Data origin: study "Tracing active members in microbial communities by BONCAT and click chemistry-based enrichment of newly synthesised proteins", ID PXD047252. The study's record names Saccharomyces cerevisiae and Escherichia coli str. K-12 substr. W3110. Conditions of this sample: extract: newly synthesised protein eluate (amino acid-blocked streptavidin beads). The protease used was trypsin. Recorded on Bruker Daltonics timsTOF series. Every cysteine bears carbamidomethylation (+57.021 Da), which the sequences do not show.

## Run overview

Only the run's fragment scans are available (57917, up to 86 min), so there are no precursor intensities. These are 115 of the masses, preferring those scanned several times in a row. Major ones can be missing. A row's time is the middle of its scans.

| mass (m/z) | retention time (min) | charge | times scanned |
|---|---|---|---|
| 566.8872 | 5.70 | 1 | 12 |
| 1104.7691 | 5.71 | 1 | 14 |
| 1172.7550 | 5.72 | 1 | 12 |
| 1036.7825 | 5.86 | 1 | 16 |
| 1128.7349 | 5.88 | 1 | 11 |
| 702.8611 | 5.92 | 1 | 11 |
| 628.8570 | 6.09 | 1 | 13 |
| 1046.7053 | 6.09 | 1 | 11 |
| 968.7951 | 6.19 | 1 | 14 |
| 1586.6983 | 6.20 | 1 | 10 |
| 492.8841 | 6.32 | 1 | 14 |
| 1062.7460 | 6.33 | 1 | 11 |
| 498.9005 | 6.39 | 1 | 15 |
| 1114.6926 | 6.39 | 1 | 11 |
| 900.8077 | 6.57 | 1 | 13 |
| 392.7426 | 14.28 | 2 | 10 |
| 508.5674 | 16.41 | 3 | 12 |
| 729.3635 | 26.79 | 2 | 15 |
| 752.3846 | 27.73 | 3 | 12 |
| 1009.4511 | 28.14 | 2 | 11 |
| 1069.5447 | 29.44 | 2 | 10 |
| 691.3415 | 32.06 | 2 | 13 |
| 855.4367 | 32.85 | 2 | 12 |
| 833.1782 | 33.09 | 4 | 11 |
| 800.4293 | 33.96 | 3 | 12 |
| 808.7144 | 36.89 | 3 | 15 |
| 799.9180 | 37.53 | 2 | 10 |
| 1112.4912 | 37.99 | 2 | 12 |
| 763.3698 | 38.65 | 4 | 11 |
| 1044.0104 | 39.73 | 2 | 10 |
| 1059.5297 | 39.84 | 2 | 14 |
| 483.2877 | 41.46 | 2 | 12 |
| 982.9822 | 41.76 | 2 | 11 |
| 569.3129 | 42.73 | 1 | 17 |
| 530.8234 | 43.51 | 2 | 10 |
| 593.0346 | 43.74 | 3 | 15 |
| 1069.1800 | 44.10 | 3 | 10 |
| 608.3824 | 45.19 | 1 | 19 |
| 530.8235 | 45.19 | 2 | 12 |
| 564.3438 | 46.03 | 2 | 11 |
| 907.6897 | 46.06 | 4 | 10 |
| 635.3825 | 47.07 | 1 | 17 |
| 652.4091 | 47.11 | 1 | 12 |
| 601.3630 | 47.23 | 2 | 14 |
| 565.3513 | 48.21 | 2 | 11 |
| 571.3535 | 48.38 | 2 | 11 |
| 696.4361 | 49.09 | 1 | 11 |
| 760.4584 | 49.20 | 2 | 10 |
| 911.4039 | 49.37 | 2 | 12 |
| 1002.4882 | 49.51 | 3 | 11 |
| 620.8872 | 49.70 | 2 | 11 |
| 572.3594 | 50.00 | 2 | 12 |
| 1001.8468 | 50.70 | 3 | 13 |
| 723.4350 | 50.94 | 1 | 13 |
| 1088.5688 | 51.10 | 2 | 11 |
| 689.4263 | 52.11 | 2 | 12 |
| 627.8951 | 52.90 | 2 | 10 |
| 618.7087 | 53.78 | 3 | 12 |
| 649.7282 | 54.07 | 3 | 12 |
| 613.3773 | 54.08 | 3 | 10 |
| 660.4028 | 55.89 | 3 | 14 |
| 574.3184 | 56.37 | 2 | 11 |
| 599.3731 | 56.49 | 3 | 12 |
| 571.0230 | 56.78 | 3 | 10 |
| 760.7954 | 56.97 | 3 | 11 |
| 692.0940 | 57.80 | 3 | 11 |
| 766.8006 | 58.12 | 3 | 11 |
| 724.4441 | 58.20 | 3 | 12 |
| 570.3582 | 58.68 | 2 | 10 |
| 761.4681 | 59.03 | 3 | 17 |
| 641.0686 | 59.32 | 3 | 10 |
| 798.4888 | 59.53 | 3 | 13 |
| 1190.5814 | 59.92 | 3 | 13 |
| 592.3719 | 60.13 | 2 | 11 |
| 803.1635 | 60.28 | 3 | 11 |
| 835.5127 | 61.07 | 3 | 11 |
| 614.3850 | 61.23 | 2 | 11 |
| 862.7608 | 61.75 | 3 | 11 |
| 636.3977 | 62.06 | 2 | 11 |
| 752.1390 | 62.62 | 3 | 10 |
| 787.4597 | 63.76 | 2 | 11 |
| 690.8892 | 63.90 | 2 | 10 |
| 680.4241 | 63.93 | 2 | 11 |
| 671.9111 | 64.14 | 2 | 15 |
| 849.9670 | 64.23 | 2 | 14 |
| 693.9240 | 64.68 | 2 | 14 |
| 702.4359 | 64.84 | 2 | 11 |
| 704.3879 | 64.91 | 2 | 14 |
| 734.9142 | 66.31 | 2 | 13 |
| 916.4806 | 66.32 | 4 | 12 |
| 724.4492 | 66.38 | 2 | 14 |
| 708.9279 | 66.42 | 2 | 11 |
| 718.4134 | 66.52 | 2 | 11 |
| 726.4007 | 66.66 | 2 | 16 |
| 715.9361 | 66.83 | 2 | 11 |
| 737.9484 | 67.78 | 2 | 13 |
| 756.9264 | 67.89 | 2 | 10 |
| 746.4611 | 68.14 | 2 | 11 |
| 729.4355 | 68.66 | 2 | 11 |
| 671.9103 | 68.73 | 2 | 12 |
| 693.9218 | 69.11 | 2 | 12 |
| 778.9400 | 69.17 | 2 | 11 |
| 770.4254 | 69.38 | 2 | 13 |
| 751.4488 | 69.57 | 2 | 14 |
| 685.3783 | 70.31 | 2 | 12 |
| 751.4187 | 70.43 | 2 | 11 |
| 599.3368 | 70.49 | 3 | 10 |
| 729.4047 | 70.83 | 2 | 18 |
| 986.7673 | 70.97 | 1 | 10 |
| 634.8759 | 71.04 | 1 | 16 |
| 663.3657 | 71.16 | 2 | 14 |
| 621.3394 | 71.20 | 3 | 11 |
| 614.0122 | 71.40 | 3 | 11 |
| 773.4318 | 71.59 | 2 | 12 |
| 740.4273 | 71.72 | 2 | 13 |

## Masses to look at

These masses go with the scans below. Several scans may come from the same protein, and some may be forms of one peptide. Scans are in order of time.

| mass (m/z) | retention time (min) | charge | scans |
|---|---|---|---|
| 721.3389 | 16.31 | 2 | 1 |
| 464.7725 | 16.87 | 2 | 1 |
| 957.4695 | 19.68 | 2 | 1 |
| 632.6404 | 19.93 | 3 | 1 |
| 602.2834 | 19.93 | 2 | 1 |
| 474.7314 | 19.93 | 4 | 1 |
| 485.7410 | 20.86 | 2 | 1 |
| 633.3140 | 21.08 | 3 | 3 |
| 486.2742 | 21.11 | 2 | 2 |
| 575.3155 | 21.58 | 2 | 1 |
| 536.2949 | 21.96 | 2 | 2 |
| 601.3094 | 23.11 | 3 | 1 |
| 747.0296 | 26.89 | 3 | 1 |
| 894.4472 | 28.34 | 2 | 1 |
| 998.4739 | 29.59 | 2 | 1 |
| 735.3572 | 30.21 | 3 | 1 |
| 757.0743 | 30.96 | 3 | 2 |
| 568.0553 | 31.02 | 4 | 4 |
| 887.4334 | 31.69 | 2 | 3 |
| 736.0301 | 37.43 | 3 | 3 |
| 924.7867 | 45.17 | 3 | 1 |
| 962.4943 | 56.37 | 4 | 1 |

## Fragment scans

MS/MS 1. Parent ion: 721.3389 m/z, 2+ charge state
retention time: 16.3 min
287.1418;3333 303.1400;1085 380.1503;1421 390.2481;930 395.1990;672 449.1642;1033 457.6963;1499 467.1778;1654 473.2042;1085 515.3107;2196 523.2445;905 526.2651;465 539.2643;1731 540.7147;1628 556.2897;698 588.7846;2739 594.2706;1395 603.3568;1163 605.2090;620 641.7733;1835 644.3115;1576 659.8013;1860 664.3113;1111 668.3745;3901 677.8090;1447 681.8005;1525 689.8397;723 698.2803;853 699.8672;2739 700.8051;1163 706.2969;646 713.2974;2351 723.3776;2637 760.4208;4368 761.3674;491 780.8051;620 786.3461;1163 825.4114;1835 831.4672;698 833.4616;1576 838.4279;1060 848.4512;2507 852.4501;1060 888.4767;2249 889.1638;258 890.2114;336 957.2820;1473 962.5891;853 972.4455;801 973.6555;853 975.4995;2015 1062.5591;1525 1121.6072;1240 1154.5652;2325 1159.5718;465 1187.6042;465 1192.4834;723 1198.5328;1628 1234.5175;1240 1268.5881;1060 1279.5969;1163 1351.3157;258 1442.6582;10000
Putative peptide: YTDSSGAASSPTAVK
Probability correct: 90%
Marked peaks: y5 (515.3107), y8 (760.4208), y9 (831.4672), y10 (888.4767), y11 (975.4995), y12 (1062.5591), b3 (380.1503), b4 (467.1778), y13-H2O (1159.5718), b4-H2O (449.1642)

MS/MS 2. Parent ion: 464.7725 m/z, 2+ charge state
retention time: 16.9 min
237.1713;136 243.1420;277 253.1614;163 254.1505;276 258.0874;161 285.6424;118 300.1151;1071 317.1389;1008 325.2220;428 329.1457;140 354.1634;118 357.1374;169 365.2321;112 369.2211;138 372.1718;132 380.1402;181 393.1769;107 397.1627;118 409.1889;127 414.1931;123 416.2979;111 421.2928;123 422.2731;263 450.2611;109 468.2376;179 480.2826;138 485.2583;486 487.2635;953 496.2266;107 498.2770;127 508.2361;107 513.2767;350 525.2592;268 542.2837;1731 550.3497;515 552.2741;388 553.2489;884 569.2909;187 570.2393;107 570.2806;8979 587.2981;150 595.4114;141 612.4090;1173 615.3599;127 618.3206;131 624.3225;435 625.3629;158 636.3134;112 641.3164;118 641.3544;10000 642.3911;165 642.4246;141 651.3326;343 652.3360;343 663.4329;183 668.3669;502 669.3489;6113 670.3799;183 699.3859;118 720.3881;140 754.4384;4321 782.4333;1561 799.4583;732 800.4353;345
Putative peptide: CRPVGVLK
Probability correct: 90%
Marked peaks: y6 (612.4090), b2 (317.1389), b3 (414.1931), b5 (570.2806), b5++ (285.6424), b6 (669.3489), b7 (782.4333), b2-NH3 (300.1151), b3-NH3 (397.1627), b5-H2O (552.2741), b5-NH3 (553.2489), b6-H2O (651.3326), a5 (542.2837), a6 (641.3544), a7 (754.4384), int(PVG) (254.1505)

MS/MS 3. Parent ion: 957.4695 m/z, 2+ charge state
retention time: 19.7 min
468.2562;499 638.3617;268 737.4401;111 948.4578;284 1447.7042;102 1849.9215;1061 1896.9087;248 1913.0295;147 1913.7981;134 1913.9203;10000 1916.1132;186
Putative peptide: M[+15.9949]TDEAGEDAKLVAVPHSK
Probability correct: 60%
Marked peaks: y4 (468.2562), y6 (638.3617), y7 (737.4401), prec-H2O++ (948.4578), prec (1913.9203)

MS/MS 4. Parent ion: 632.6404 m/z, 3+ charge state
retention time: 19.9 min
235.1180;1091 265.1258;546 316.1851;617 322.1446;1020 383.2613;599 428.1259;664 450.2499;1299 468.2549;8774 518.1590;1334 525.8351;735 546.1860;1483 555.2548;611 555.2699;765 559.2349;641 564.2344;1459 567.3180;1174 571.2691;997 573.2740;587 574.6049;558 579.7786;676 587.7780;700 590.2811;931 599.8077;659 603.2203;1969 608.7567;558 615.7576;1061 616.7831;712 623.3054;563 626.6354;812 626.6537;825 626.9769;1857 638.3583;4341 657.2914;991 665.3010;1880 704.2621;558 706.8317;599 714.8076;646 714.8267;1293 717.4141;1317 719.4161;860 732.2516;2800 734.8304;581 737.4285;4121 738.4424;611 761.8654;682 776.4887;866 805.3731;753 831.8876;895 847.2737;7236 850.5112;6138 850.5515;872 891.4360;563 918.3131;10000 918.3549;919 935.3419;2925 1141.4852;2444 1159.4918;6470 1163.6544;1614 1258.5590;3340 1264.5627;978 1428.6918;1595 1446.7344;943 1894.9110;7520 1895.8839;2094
Putative peptide: M[+15.9949]T[-18.0106]DEAGEDAKLVAVPHSK
Probability correct: 35%
Close rivals: M[+15.9949]TDE[-18.0106]AGEDAKLVAVPHSK, probability 15%; M[+15.9949]TD[-18.0106]EAGEDAKLVAVPHSK, probability 15%; M[+15.9949]TDEAGE[-18.0106]DAKLVAVPHSK, probability 10%
The doubt is over which residue is modified.
Marked peaks under the best match: y4 (468.2549), y5 (567.3180), y6 (638.3583), y7 (737.4285), y8 (850.5112), b5 (546.1860), b7 (732.2516), b8 (847.2737), b9 (918.3131), b11 (1159.4918), b12 (1258.5590), b13++ (665.3010), b14++ (714.8267), b16++ (831.8876), y4-H2O (450.2499), y7-H2O (719.4161), b11-H2O (1141.4852), prec-H2O+++ (626.6354), int(PH) (235.1180), int(LVAV) (383.2613)

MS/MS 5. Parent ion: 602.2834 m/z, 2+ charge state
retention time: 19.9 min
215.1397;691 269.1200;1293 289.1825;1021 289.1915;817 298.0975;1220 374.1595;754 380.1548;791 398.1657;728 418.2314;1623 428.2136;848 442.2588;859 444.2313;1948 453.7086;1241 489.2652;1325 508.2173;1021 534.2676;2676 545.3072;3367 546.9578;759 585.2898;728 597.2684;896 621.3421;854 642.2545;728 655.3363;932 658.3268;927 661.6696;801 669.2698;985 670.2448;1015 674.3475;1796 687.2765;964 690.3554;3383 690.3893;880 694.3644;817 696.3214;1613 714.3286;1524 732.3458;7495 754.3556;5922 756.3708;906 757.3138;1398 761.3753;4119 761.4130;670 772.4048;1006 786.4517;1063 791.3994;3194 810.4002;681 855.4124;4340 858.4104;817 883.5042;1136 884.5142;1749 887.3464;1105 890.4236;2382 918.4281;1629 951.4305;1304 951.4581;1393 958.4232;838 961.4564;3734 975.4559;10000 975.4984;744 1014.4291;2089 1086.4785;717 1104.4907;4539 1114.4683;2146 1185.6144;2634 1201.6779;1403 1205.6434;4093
Putative peptide: VEGWENAEAAK
Probability correct: 99%
Marked peaks: y3 (289.1915), y4 (418.2314), y5 (489.2652), y7 (732.3458), y8 (918.4281), y9 (975.4559), y10 (1104.4907), y6-H2O (585.2898), y7-H2O (714.3286), y9-NH3 (958.4232), y10-H2O (1086.4785)
Likely also present: ELAESEGAIER, charge 2, m/z 602.29; its peaks: y6 (674.3475), y7 (761.3753), y8 (890.4236), y9 (961.4564)

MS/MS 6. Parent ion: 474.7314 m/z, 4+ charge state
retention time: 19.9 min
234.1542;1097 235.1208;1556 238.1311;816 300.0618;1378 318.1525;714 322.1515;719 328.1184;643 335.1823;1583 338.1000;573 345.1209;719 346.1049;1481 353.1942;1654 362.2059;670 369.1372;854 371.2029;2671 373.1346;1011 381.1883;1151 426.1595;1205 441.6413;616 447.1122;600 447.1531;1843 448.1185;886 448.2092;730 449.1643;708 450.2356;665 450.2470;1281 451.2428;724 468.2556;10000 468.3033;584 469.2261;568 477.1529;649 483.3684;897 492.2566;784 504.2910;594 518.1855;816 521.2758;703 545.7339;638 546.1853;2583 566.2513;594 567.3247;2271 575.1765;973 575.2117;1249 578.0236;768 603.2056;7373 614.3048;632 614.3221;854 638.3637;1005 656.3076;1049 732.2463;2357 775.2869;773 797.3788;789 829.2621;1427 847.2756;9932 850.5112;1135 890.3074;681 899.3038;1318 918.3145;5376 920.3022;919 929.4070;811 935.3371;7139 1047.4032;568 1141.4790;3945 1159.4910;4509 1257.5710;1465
Putative peptide: M[+15.9949]T[-18.0106]DEAGEDAKLVAVPHSK
Probability correct: 30%
Close rivals: M[+15.9949]TDE[-18.0106]AGEDAKLVAVPHSK, probability 20%; M[+15.9949]TD[-18.0106]EAGEDAKLVAVPHSK, probability 15%; M[+15.9949]TDEAGE[-18.0106]DAKLVAVPHSK, probability 10%
The doubt is over which residue is modified.
Marked peaks under the best match: y3 (371.2029), y4 (468.2556), y5 (567.3247), y6 (638.3637), y8 (850.5112), b3 (346.1049), b5 (546.1853), b6 (603.2056), b7 (732.2463), b8 (847.2756), b9 (918.3145), b11 (1159.4910), y3-H2O (353.1942), y4-H2O (450.2470), b8-H2O (829.2621), b11-H2O (1141.4790), a6 (575.2117), int(PH) (235.1208), int(PHS) (322.1515), int(DEAG) (373.1346)

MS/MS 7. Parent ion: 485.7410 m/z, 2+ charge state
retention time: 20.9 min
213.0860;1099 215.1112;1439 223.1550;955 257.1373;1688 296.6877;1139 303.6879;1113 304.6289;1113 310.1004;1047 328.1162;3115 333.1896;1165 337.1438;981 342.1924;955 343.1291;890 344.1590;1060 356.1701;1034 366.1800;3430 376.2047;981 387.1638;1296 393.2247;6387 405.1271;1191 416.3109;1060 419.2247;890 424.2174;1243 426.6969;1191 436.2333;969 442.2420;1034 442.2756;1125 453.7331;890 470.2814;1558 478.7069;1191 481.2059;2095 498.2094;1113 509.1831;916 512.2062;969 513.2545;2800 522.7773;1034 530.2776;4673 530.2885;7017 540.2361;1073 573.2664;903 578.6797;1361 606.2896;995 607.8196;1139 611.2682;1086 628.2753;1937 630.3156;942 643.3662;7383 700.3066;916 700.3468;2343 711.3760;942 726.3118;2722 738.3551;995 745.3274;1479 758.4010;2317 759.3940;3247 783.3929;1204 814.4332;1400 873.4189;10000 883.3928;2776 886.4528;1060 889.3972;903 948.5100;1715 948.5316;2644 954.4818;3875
Putative peptide: PDDIHFAR
Probability correct: 98%
Marked peaks: y3 (393.2247), y4 (530.2885), y5 (643.3662), y6 (758.4010), y7 (873.4189), b2 (213.0860), b3 (328.1162), y3-NH3 (376.2047), y4-NH3 (513.2545), b3-H2O (310.1004), int(HFA) (356.1701), int(DIH) (366.1800), int(DDIH) (481.2059)

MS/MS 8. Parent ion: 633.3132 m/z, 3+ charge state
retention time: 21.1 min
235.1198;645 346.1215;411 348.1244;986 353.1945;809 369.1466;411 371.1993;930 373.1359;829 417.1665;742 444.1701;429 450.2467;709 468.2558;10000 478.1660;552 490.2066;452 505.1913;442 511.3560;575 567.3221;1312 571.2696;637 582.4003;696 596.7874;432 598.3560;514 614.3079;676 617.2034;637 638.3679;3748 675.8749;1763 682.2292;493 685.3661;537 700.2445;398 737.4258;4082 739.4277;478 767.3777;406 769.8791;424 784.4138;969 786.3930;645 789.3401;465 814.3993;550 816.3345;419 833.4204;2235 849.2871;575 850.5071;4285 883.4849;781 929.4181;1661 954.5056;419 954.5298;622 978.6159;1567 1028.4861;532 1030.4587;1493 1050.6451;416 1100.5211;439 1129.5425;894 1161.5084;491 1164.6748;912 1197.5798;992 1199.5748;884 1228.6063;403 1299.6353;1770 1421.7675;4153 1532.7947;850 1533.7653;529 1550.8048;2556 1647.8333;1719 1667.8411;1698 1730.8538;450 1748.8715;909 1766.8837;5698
Putative peptide: MTDEAGEDAKLVAVPHSK
Probability correct: 99%
Marked peaks: y3 (371.1993), y4 (468.2558), y5 (567.3221), y6 (638.3679), y7 (737.4258), y8 (850.5071), y9 (978.6159), y11 (1164.6748), y13++ (675.8749), y14 (1421.7675), y15 (1550.8048), y16++ (833.4204), y17 (1766.8837), b3 (348.1244), b8 (849.2871), b11 (1161.5084), y3-H2O (353.1945), y4-H2O (450.2467), y15-H2O (1532.7947), y15-NH3 (1533.7653), y16-H2O (1647.8333), y17-H2O (1748.8715), int(PH) (235.1198), int(TDE) (346.1215), int(DEAG) (373.1359)

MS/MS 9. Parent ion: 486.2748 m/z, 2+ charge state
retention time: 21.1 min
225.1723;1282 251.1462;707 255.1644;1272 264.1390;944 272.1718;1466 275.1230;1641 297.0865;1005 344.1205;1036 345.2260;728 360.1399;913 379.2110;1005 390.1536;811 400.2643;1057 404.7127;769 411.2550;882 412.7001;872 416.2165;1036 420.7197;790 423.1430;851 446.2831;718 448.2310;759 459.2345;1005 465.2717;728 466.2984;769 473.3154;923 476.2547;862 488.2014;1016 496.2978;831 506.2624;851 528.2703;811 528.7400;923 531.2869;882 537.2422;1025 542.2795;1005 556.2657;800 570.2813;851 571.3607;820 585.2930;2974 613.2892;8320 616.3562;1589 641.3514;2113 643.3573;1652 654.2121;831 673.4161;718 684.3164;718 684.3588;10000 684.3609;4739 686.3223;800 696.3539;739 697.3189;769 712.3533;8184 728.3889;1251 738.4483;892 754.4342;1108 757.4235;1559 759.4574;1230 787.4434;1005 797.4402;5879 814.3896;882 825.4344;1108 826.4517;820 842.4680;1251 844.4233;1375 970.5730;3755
Compared with scan 2, the neutral mass is about 43.00 Da heavier. Moved by the same mass: scan 2's b2 to 360.1399, b5 to 613.2892, b6 to 712.3533, b7 to 825.4344.
Putative peptide: [+43.0058]-CRPVGVLK
Probability correct: 70%
Marked peaks: b2 (360.1399), b4 (556.2657), b5 (613.2892), b6 (712.3533), b7 (825.4344), b7-NH3++ (404.7127), a4 (528.2703), a5 (585.2930), a6 (684.3588), a7 (797.4402)

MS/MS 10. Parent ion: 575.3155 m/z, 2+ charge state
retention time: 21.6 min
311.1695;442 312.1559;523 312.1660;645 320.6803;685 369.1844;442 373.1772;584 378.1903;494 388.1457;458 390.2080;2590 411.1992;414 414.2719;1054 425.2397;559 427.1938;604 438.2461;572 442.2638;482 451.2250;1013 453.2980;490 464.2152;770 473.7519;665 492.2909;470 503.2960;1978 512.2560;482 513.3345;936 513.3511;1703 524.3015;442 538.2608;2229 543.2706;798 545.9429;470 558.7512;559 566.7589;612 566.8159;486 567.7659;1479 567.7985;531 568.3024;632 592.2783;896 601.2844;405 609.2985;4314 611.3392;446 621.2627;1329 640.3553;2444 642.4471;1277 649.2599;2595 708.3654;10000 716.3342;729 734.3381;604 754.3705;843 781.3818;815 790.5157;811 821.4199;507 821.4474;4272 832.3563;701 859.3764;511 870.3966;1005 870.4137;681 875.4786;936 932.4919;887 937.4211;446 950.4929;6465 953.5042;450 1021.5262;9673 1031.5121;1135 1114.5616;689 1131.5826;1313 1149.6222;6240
Putative peptide: KAEIVASFER
Probability correct: 99%
Marked peaks: y3 (451.2250), y4 (538.2608), y5 (609.2985), y6 (708.3654), y7 (821.4474), y8 (950.4929), y9 (1021.5262), b4 (442.2638), b3-H2O (311.1695), b3-NH3 (312.1559), b4-NH3 (425.2397), b5-NH3 (524.3015), a4 (414.2719), prec (1149.6222)

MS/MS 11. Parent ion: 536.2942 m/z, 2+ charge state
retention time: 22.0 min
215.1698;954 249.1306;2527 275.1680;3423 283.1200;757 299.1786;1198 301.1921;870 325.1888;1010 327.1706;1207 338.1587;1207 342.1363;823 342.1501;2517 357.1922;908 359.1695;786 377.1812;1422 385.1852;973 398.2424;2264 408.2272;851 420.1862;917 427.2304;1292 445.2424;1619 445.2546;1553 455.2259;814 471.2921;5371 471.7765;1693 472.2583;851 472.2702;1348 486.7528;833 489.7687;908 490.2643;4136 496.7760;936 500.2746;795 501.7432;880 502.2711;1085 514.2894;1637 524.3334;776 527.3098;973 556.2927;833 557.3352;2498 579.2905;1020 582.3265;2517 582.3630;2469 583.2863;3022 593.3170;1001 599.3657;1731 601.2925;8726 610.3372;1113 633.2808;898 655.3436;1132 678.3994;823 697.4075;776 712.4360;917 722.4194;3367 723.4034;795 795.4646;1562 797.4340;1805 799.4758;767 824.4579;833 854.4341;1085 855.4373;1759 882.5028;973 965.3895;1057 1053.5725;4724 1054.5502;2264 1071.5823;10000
Putative peptide: no peptide assigned

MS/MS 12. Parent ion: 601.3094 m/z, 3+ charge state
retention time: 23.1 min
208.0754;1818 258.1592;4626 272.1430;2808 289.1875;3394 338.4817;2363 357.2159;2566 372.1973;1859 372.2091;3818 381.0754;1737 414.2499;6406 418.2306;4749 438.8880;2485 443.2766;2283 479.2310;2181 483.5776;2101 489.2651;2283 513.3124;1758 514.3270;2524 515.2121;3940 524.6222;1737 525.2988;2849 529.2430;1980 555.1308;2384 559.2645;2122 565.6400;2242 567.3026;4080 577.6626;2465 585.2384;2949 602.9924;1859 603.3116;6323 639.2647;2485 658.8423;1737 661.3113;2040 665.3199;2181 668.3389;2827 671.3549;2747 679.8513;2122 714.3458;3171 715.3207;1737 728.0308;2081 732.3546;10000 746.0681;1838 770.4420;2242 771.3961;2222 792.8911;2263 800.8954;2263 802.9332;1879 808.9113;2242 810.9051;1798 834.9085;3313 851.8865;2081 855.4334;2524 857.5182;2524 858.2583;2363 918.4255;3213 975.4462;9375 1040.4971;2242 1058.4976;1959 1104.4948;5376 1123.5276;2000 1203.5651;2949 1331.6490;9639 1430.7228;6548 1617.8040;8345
Compared with scan 5, this peptide measures about 598.35 Da heavier. The peaks in common include that scan's y3, y4, y5, y7, y8, y9 and y10.
Putative peptide: GKWVKVEGWENAEAAK
Probability correct: 99%
Marked peaks: y3 (289.1875), y4 (418.2306), y5 (489.2651), y6 (603.3116), y7 (732.3546), y8 (918.4255), y9 (975.4462), y10 (1104.4948), y11 (1203.5651), y12 (1331.6490), y13 (1430.7228), y14++ (808.9113), b3 (372.1973), b7++ (414.2499), b14++ (792.8911), y7-H2O (714.3458), y7-NH3 (715.3207), y9-H2O++ (479.2310), int(KVE) (357.2159)

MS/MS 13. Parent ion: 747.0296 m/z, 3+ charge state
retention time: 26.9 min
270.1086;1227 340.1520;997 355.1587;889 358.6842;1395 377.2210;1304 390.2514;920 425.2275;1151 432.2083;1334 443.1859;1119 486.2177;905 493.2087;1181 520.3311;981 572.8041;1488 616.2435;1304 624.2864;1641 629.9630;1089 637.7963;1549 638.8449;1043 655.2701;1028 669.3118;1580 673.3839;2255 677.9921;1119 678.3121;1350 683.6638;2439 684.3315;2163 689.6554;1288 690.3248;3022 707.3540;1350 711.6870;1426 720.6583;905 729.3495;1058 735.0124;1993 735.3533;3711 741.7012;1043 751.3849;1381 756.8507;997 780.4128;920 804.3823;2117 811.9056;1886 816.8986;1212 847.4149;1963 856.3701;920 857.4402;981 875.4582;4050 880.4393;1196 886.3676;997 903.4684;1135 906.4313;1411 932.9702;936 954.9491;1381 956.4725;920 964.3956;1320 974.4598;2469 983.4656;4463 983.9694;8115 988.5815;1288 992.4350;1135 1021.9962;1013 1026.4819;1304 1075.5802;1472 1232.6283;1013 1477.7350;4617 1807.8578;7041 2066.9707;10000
Putative peptide: ATTGTNSESDLSSIQDEIKSR
Probability correct: 99%
Marked peaks: y3 (390.2514), y7 (875.4582), y9 (1075.5802), y13 (1477.7350), y15++ (847.4149), y16 (1807.8578), y17++ (954.9491), y18++ (983.4656), y19 (2066.9707), b5 (432.2083), b10 (964.3956), y7-H2O (857.4402), y10-H2O++ (572.8041), y18-H2O++ (974.4598), int(IQDE) (486.2177), y18++ M+1 (983.9694)

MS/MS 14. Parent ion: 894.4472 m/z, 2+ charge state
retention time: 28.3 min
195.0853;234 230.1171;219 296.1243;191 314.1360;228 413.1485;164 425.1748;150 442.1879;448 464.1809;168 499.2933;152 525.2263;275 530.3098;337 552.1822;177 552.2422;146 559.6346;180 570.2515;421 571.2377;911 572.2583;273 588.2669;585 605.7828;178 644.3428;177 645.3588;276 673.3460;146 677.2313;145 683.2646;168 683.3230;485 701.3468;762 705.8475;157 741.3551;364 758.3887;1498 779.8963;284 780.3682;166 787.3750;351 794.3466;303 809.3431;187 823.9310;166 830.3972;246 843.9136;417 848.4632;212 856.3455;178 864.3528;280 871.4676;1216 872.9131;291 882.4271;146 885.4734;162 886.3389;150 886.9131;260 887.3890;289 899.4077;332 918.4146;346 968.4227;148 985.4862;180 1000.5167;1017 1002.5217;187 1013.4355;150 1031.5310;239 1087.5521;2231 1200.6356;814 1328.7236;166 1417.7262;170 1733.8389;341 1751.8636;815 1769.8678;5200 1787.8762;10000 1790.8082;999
Putative peptide: QTTEGALSEINNNLQR
Probability correct: 99%
Marked peaks: y4 (530.3098), y5 (644.3428), y6 (758.3887), y7 (871.4676), y8 (1000.5167), y9 (1087.5521), y10 (1200.6356), y14++ (779.8963), b2 (230.1171), b6 (588.2669), b7 (701.3468), y6-NH3 (741.3551), b3-NH3 (314.1360), b4-H2O (442.1879), b6-H2O (570.2515), b6-NH3 (571.2377), b7-H2O (683.3230), b9-H2O (899.4077)

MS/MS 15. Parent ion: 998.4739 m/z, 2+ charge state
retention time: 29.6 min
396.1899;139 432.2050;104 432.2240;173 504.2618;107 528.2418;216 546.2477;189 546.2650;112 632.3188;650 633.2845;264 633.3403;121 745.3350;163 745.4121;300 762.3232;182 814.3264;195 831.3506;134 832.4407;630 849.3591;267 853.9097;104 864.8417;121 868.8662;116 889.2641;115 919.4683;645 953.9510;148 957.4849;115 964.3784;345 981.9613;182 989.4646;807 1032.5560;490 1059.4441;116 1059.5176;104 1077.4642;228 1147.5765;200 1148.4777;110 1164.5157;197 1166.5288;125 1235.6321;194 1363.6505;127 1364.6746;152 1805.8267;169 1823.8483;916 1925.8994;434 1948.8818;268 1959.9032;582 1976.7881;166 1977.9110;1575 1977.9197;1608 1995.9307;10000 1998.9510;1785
Against scan 13, the neutral mass is about 243.13 Da lighter. Shared peaks include that scan's b5 and b10. Shifted by that mass: that scan's y7 to 632.3188 (y5 here), y9 to 832.4407 (y7 here), y19 to 1823.8483 (y17 here).
Putative peptide: ATTGTNSESDLSSIQDEIK
Probability correct: 99%
Marked peaks: y4 (504.2618), y5 (632.3188), y6 (745.4121), y7 (832.4407), y8 (919.4683), y9 (1032.5560), y10 (1147.5765), y12 (1363.6505), y17 (1823.8483), b5 (432.2050), b6 (546.2477), b7 (633.2845), b8 (762.3232), b9 (849.3591), b10 (964.3784), b11 (1077.4642), b12 (1164.5157), y17-H2O (1805.8267), y18-H2O++ (953.9510), b6-H2O (528.2418), b9-H2O (831.3506), b11-H2O (1059.4441), prec-H2O++ (989.4646), prec (1995.9307)

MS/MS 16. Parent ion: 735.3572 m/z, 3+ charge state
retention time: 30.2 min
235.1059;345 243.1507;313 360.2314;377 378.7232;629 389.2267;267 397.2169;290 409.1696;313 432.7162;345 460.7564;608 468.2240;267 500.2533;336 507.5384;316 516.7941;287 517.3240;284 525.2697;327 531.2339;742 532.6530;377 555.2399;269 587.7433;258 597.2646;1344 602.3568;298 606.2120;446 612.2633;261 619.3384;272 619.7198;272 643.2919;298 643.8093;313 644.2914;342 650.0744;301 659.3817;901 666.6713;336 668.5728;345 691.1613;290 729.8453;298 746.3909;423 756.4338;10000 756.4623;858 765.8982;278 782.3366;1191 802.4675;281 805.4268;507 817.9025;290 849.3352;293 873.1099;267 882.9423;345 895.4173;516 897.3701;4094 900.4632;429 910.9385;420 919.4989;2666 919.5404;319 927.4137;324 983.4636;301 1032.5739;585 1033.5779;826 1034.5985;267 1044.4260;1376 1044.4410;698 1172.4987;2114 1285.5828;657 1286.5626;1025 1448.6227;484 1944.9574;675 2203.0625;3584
Putative peptide: not identified

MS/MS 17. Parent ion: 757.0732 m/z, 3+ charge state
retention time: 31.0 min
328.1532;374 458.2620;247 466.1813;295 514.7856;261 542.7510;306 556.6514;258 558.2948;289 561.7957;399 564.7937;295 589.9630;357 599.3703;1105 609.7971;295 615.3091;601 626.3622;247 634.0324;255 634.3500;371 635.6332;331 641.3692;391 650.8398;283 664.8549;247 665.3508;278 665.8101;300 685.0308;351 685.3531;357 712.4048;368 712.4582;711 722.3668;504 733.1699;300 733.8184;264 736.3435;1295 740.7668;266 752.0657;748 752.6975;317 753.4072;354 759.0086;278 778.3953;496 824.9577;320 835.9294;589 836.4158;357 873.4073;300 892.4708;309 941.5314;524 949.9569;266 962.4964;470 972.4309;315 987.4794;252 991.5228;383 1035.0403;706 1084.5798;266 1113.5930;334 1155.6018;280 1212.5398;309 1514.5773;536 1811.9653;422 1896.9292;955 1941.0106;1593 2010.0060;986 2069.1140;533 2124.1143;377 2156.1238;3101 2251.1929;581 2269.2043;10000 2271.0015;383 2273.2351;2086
Putative peptide: LSKEYDHIKDVNDLPELLK
Probability correct: 99%
Marked peaks: y5 (599.3703), y6 (712.4582), y8 (941.5314), y14++ (824.9577), y15 (1811.9653), y16 (1941.0106), y17 (2069.1140), y17++ (1035.0403), y18 (2156.1238), b4 (458.2620), b6 (736.3435), b7 (873.4073), b10++ (615.3091), b11++ (664.8549), b14++ (835.9294), b16 (1896.9292), b17 (2010.0060), y16-NH3++ (962.4964), prec (2269.2043), b11++ M+1 (665.3508)

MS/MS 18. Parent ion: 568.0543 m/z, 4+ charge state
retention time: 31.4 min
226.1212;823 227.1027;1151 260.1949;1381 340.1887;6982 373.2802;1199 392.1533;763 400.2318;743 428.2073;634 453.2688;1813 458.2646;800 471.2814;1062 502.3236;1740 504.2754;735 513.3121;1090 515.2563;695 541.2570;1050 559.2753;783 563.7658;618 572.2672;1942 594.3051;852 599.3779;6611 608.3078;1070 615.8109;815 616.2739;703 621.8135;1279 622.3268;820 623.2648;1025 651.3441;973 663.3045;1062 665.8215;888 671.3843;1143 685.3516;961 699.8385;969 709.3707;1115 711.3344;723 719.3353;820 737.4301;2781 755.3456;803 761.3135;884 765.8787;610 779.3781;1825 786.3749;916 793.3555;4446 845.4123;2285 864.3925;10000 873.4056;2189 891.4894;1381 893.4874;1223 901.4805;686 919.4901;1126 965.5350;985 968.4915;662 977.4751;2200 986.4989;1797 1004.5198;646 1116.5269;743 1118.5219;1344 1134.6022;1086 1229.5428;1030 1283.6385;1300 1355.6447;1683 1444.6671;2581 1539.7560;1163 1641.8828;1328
The same neutral mass as scan 17, at another charge and at about the same time. Shared peaks include that scan's b4, b7 and y5.
Putative peptide: LSKEYDHIKDVNDLPELLK
Probability correct: 90%
Marked peaks: y2 (260.1949), y3 (373.2802), y4 (502.3236), y5 (599.3779), b4 (458.2646), b7 (873.4056), b8 (986.4989), b13++ (779.3781), b6-NH3 (719.3353), b7-H2O++ (428.2073), b8-H2O (968.4915), b13-H2O (1539.7560), a7 (845.4123), int(LPE) (340.1887), int(LPEL) (453.2688)

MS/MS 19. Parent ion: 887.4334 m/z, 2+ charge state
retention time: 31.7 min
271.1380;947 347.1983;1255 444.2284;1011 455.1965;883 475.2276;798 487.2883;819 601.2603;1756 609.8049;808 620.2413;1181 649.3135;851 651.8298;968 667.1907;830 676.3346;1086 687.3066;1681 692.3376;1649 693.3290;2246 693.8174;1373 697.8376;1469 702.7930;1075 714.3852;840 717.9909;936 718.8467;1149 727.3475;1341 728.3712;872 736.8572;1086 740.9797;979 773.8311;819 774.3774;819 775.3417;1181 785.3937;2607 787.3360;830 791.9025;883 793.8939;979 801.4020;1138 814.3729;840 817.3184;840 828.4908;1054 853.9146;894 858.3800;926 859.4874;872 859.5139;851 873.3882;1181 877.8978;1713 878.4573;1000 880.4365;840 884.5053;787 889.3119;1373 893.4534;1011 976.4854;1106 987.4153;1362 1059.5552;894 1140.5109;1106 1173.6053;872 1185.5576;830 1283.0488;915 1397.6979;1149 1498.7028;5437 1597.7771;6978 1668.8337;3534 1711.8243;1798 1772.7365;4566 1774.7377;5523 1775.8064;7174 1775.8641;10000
Putative peptide: VEGWENAEAAKAEIVAS
Probability correct: 99%
Marked peaks: y9 (859.4874), y11 (1059.5552), y12 (1173.6053), y13++ (651.8298), b5 (601.2603), b11 (1185.5576), b13++ (693.3290), b14 (1498.7028), b15 (1597.7771), b16 (1668.8337)

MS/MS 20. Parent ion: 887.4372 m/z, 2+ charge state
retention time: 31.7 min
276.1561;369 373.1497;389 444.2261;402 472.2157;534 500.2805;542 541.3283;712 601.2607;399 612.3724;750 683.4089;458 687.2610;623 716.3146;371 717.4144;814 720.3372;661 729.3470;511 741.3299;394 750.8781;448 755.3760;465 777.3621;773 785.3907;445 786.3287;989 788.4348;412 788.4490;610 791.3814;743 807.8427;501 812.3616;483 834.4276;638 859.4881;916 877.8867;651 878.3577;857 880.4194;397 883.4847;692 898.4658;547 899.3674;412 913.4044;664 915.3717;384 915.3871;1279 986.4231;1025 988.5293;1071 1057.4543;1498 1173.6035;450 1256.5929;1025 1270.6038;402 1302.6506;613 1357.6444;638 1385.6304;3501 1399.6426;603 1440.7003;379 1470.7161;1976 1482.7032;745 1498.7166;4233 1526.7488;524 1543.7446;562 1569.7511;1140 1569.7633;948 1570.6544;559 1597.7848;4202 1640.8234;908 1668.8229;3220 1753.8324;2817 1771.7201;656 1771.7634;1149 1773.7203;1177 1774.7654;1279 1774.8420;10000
The same precursor as scan 19 and at about the same time. The peaks in common include that scan's b5, b14, b15, b16, y9 and y12.
Putative peptide: VEGWENAEAAKAEIVAS
Probability correct: 99%
Marked peaks: y3 (276.1561), y7 (717.4144), y8 (788.4490), y9 (859.4881), y10 (988.5293), y12 (1173.6035), y13 (1302.6506), b4 (472.2157), b5 (601.2607), b8 (915.3871), b9 (986.4231), b10 (1057.4543), b12 (1256.5929), b13 (1385.6304), b14 (1498.7166), b15 (1597.7848), b16 (1668.8229), y14-H2O (1470.7161), a4 (444.2261), a13 (1357.6444), a16 (1640.8234), int(EGW) (373.1497)

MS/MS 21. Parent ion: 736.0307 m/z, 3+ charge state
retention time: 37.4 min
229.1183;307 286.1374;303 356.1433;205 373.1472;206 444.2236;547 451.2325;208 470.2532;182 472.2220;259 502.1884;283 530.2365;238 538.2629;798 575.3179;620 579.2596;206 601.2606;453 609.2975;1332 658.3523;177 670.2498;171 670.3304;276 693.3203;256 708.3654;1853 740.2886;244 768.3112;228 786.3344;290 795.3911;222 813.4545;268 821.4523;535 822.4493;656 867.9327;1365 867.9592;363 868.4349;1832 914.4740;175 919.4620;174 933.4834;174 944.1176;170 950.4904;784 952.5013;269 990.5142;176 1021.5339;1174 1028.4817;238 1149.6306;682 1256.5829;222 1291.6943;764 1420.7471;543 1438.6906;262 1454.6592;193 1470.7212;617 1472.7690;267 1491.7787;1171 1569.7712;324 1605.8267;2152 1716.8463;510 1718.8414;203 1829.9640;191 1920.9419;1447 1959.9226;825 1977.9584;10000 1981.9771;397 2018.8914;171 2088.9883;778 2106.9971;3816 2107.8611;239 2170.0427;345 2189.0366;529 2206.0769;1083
Relative to scan 20, this peptide measures about 432.21 Da heavier. Shared peaks include that scan's b4, b5 and b12. Shifted by that mass: that scan's y3 to 708.3654 (y6 here), y7 to 1149.6306 (y10 here), y9 to 1291.6943 (y12 here), y10 to 1420.7471 (y13 here), y12 to 1605.8267 (y15 here).
Putative peptide: VEGWENAEAAKAEIVASFER
Probability correct: 99%
Marked peaks: y3 (451.2325), y4 (538.2629), y5 (609.2975), y6 (708.3654), y7 (821.4523), y8 (950.4904), y9 (1021.5339), y10 (1149.6306), y10++ (575.3179), y12 (1291.6943), y13 (1420.7471), y14 (1491.7787), y15 (1605.8267), y16++ (867.9327), y17 (1920.9419), y18 (1977.9584), y19 (2106.9971), b2 (229.1183), b3 (286.1374), b4 (472.2220), b5 (601.2606), b7 (786.3344), b12 (1256.5829), b13++ (693.3203), y8-NH3 (933.4834), y16-H2O (1716.8463), y18-H2O (1959.9226), y19-H2O (2088.9883), a4 (444.2236), prec (2206.0769), int(EGW) (373.1472), y16++ M+1 (868.4349)

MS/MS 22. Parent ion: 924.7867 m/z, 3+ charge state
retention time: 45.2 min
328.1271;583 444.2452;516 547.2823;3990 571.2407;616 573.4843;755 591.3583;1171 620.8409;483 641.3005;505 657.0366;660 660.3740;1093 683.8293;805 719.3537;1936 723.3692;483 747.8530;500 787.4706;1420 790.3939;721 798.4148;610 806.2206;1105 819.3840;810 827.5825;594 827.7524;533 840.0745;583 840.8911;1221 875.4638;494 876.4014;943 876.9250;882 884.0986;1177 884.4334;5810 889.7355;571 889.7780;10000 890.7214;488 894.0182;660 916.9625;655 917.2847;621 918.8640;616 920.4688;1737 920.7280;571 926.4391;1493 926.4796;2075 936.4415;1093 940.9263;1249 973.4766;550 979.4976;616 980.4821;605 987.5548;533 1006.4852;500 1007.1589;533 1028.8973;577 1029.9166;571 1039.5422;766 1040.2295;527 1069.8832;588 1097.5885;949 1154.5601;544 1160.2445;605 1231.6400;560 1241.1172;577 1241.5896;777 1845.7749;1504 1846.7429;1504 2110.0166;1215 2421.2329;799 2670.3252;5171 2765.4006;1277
Putative peptide: no reliable match

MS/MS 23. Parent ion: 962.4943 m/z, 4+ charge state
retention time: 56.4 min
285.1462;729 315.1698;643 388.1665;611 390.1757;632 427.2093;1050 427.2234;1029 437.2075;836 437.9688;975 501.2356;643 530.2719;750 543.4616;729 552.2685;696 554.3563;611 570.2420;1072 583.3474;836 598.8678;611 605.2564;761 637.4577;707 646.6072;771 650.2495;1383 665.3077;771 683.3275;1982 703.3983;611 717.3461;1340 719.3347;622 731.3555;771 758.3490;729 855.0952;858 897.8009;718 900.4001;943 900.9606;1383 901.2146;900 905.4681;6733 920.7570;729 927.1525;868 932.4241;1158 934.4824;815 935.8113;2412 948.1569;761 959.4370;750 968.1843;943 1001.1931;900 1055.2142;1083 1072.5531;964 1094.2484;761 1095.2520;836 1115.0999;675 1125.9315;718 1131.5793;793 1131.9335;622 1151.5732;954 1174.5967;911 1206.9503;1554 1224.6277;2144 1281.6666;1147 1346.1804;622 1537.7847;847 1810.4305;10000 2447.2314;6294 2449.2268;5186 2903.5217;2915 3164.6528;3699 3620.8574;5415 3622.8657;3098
Putative peptide: DLPEDIYVVIEIPANADPIKYEIDKESGALFVDR
Probability correct: 60%
Marked peaks: y22++ (1224.6277), y26+++ (968.1843), y27+++ (1001.1931), y28 (3164.6528), y30+++ (1131.5793), y31+++ (1174.5967), y32+++ (1206.9503), y32++++ (905.4681), b5 (570.2420), b6 (683.3275), y13-NH3++ (731.3555), b4-H2O (437.2075), b6-H2O (665.3077)

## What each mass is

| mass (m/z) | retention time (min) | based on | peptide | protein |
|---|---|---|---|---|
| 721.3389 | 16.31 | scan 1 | YTDSSGAASSPTAVK | fliC |
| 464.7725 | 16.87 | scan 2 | CRPVGVLK | ppa |
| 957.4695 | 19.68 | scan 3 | M[+15.9949]TDEAGEDAKLVAVPHSK (uncertain) | ppa, if the peptide is right |
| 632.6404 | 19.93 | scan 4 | M[+15.9949]T[-18.0106]DEAGEDAKLVAVPHSK (only a guess) | ppa, if the peptide is right |
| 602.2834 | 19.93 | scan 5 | VEGWENAEAAK | ppa |
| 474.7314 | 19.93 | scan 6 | M[+15.9949]T[-18.0106]DEAGEDAKLVAVPHSK (only a guess) | ppa, if the peptide is right |
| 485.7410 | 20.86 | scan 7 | PDDIHFAR | ltaE |
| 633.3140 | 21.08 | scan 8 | MTDEAGEDAKLVAVPHSK | ppa |
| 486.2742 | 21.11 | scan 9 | [+43.0058]-CRPVGVLK (uncertain) | ppa, if the peptide is right |
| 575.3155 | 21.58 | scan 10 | KAEIVASFER | ppa |
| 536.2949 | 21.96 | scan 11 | not assigned | - |
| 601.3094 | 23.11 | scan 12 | GKWVKVEGWENAEAAK | ppa |
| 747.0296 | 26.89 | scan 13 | ATTGTNSESDLSSIQDEIKSR | fliC |
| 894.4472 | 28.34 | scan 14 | QTTEGALSEINNNLQR | fliC |
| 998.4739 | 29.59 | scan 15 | ATTGTNSESDLSSIQDEIK | fliC |
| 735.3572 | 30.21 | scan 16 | not assigned | - |
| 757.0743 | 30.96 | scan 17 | LSKEYDHIKDVNDLPELLK | ppa |
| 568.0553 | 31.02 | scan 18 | LSKEYDHIKDVNDLPELLK | ppa |
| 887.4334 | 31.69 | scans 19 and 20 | VEGWENAEAAKAEIVAS | ppa |
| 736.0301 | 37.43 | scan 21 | VEGWENAEAAKAEIVASFER | ppa |
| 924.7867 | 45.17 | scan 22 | not assigned | - |
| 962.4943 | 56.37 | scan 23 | DLPEDIYVVIEIPANADPIKYEIDKESGALFVDR (uncertain) | ppa, if the peptide is right |

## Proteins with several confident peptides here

- Scans 1, 13, 14 and 15: 4 peptides of Flagellin (fliC, P04949). These scans cover residues 76-91, 99-119 and 346-360 of its 498 residues.
- Scans 2, 5, 8, 10, 12, 17, 18, 19, 20 and 21: 8 peptides of Inorganic pyrophosphatase (ppa, P0A7B0). These scans cover residues 88-132 and 148-172 of its 176 residues. Scans 3, 4, 6, 9 and 23 may belong here too.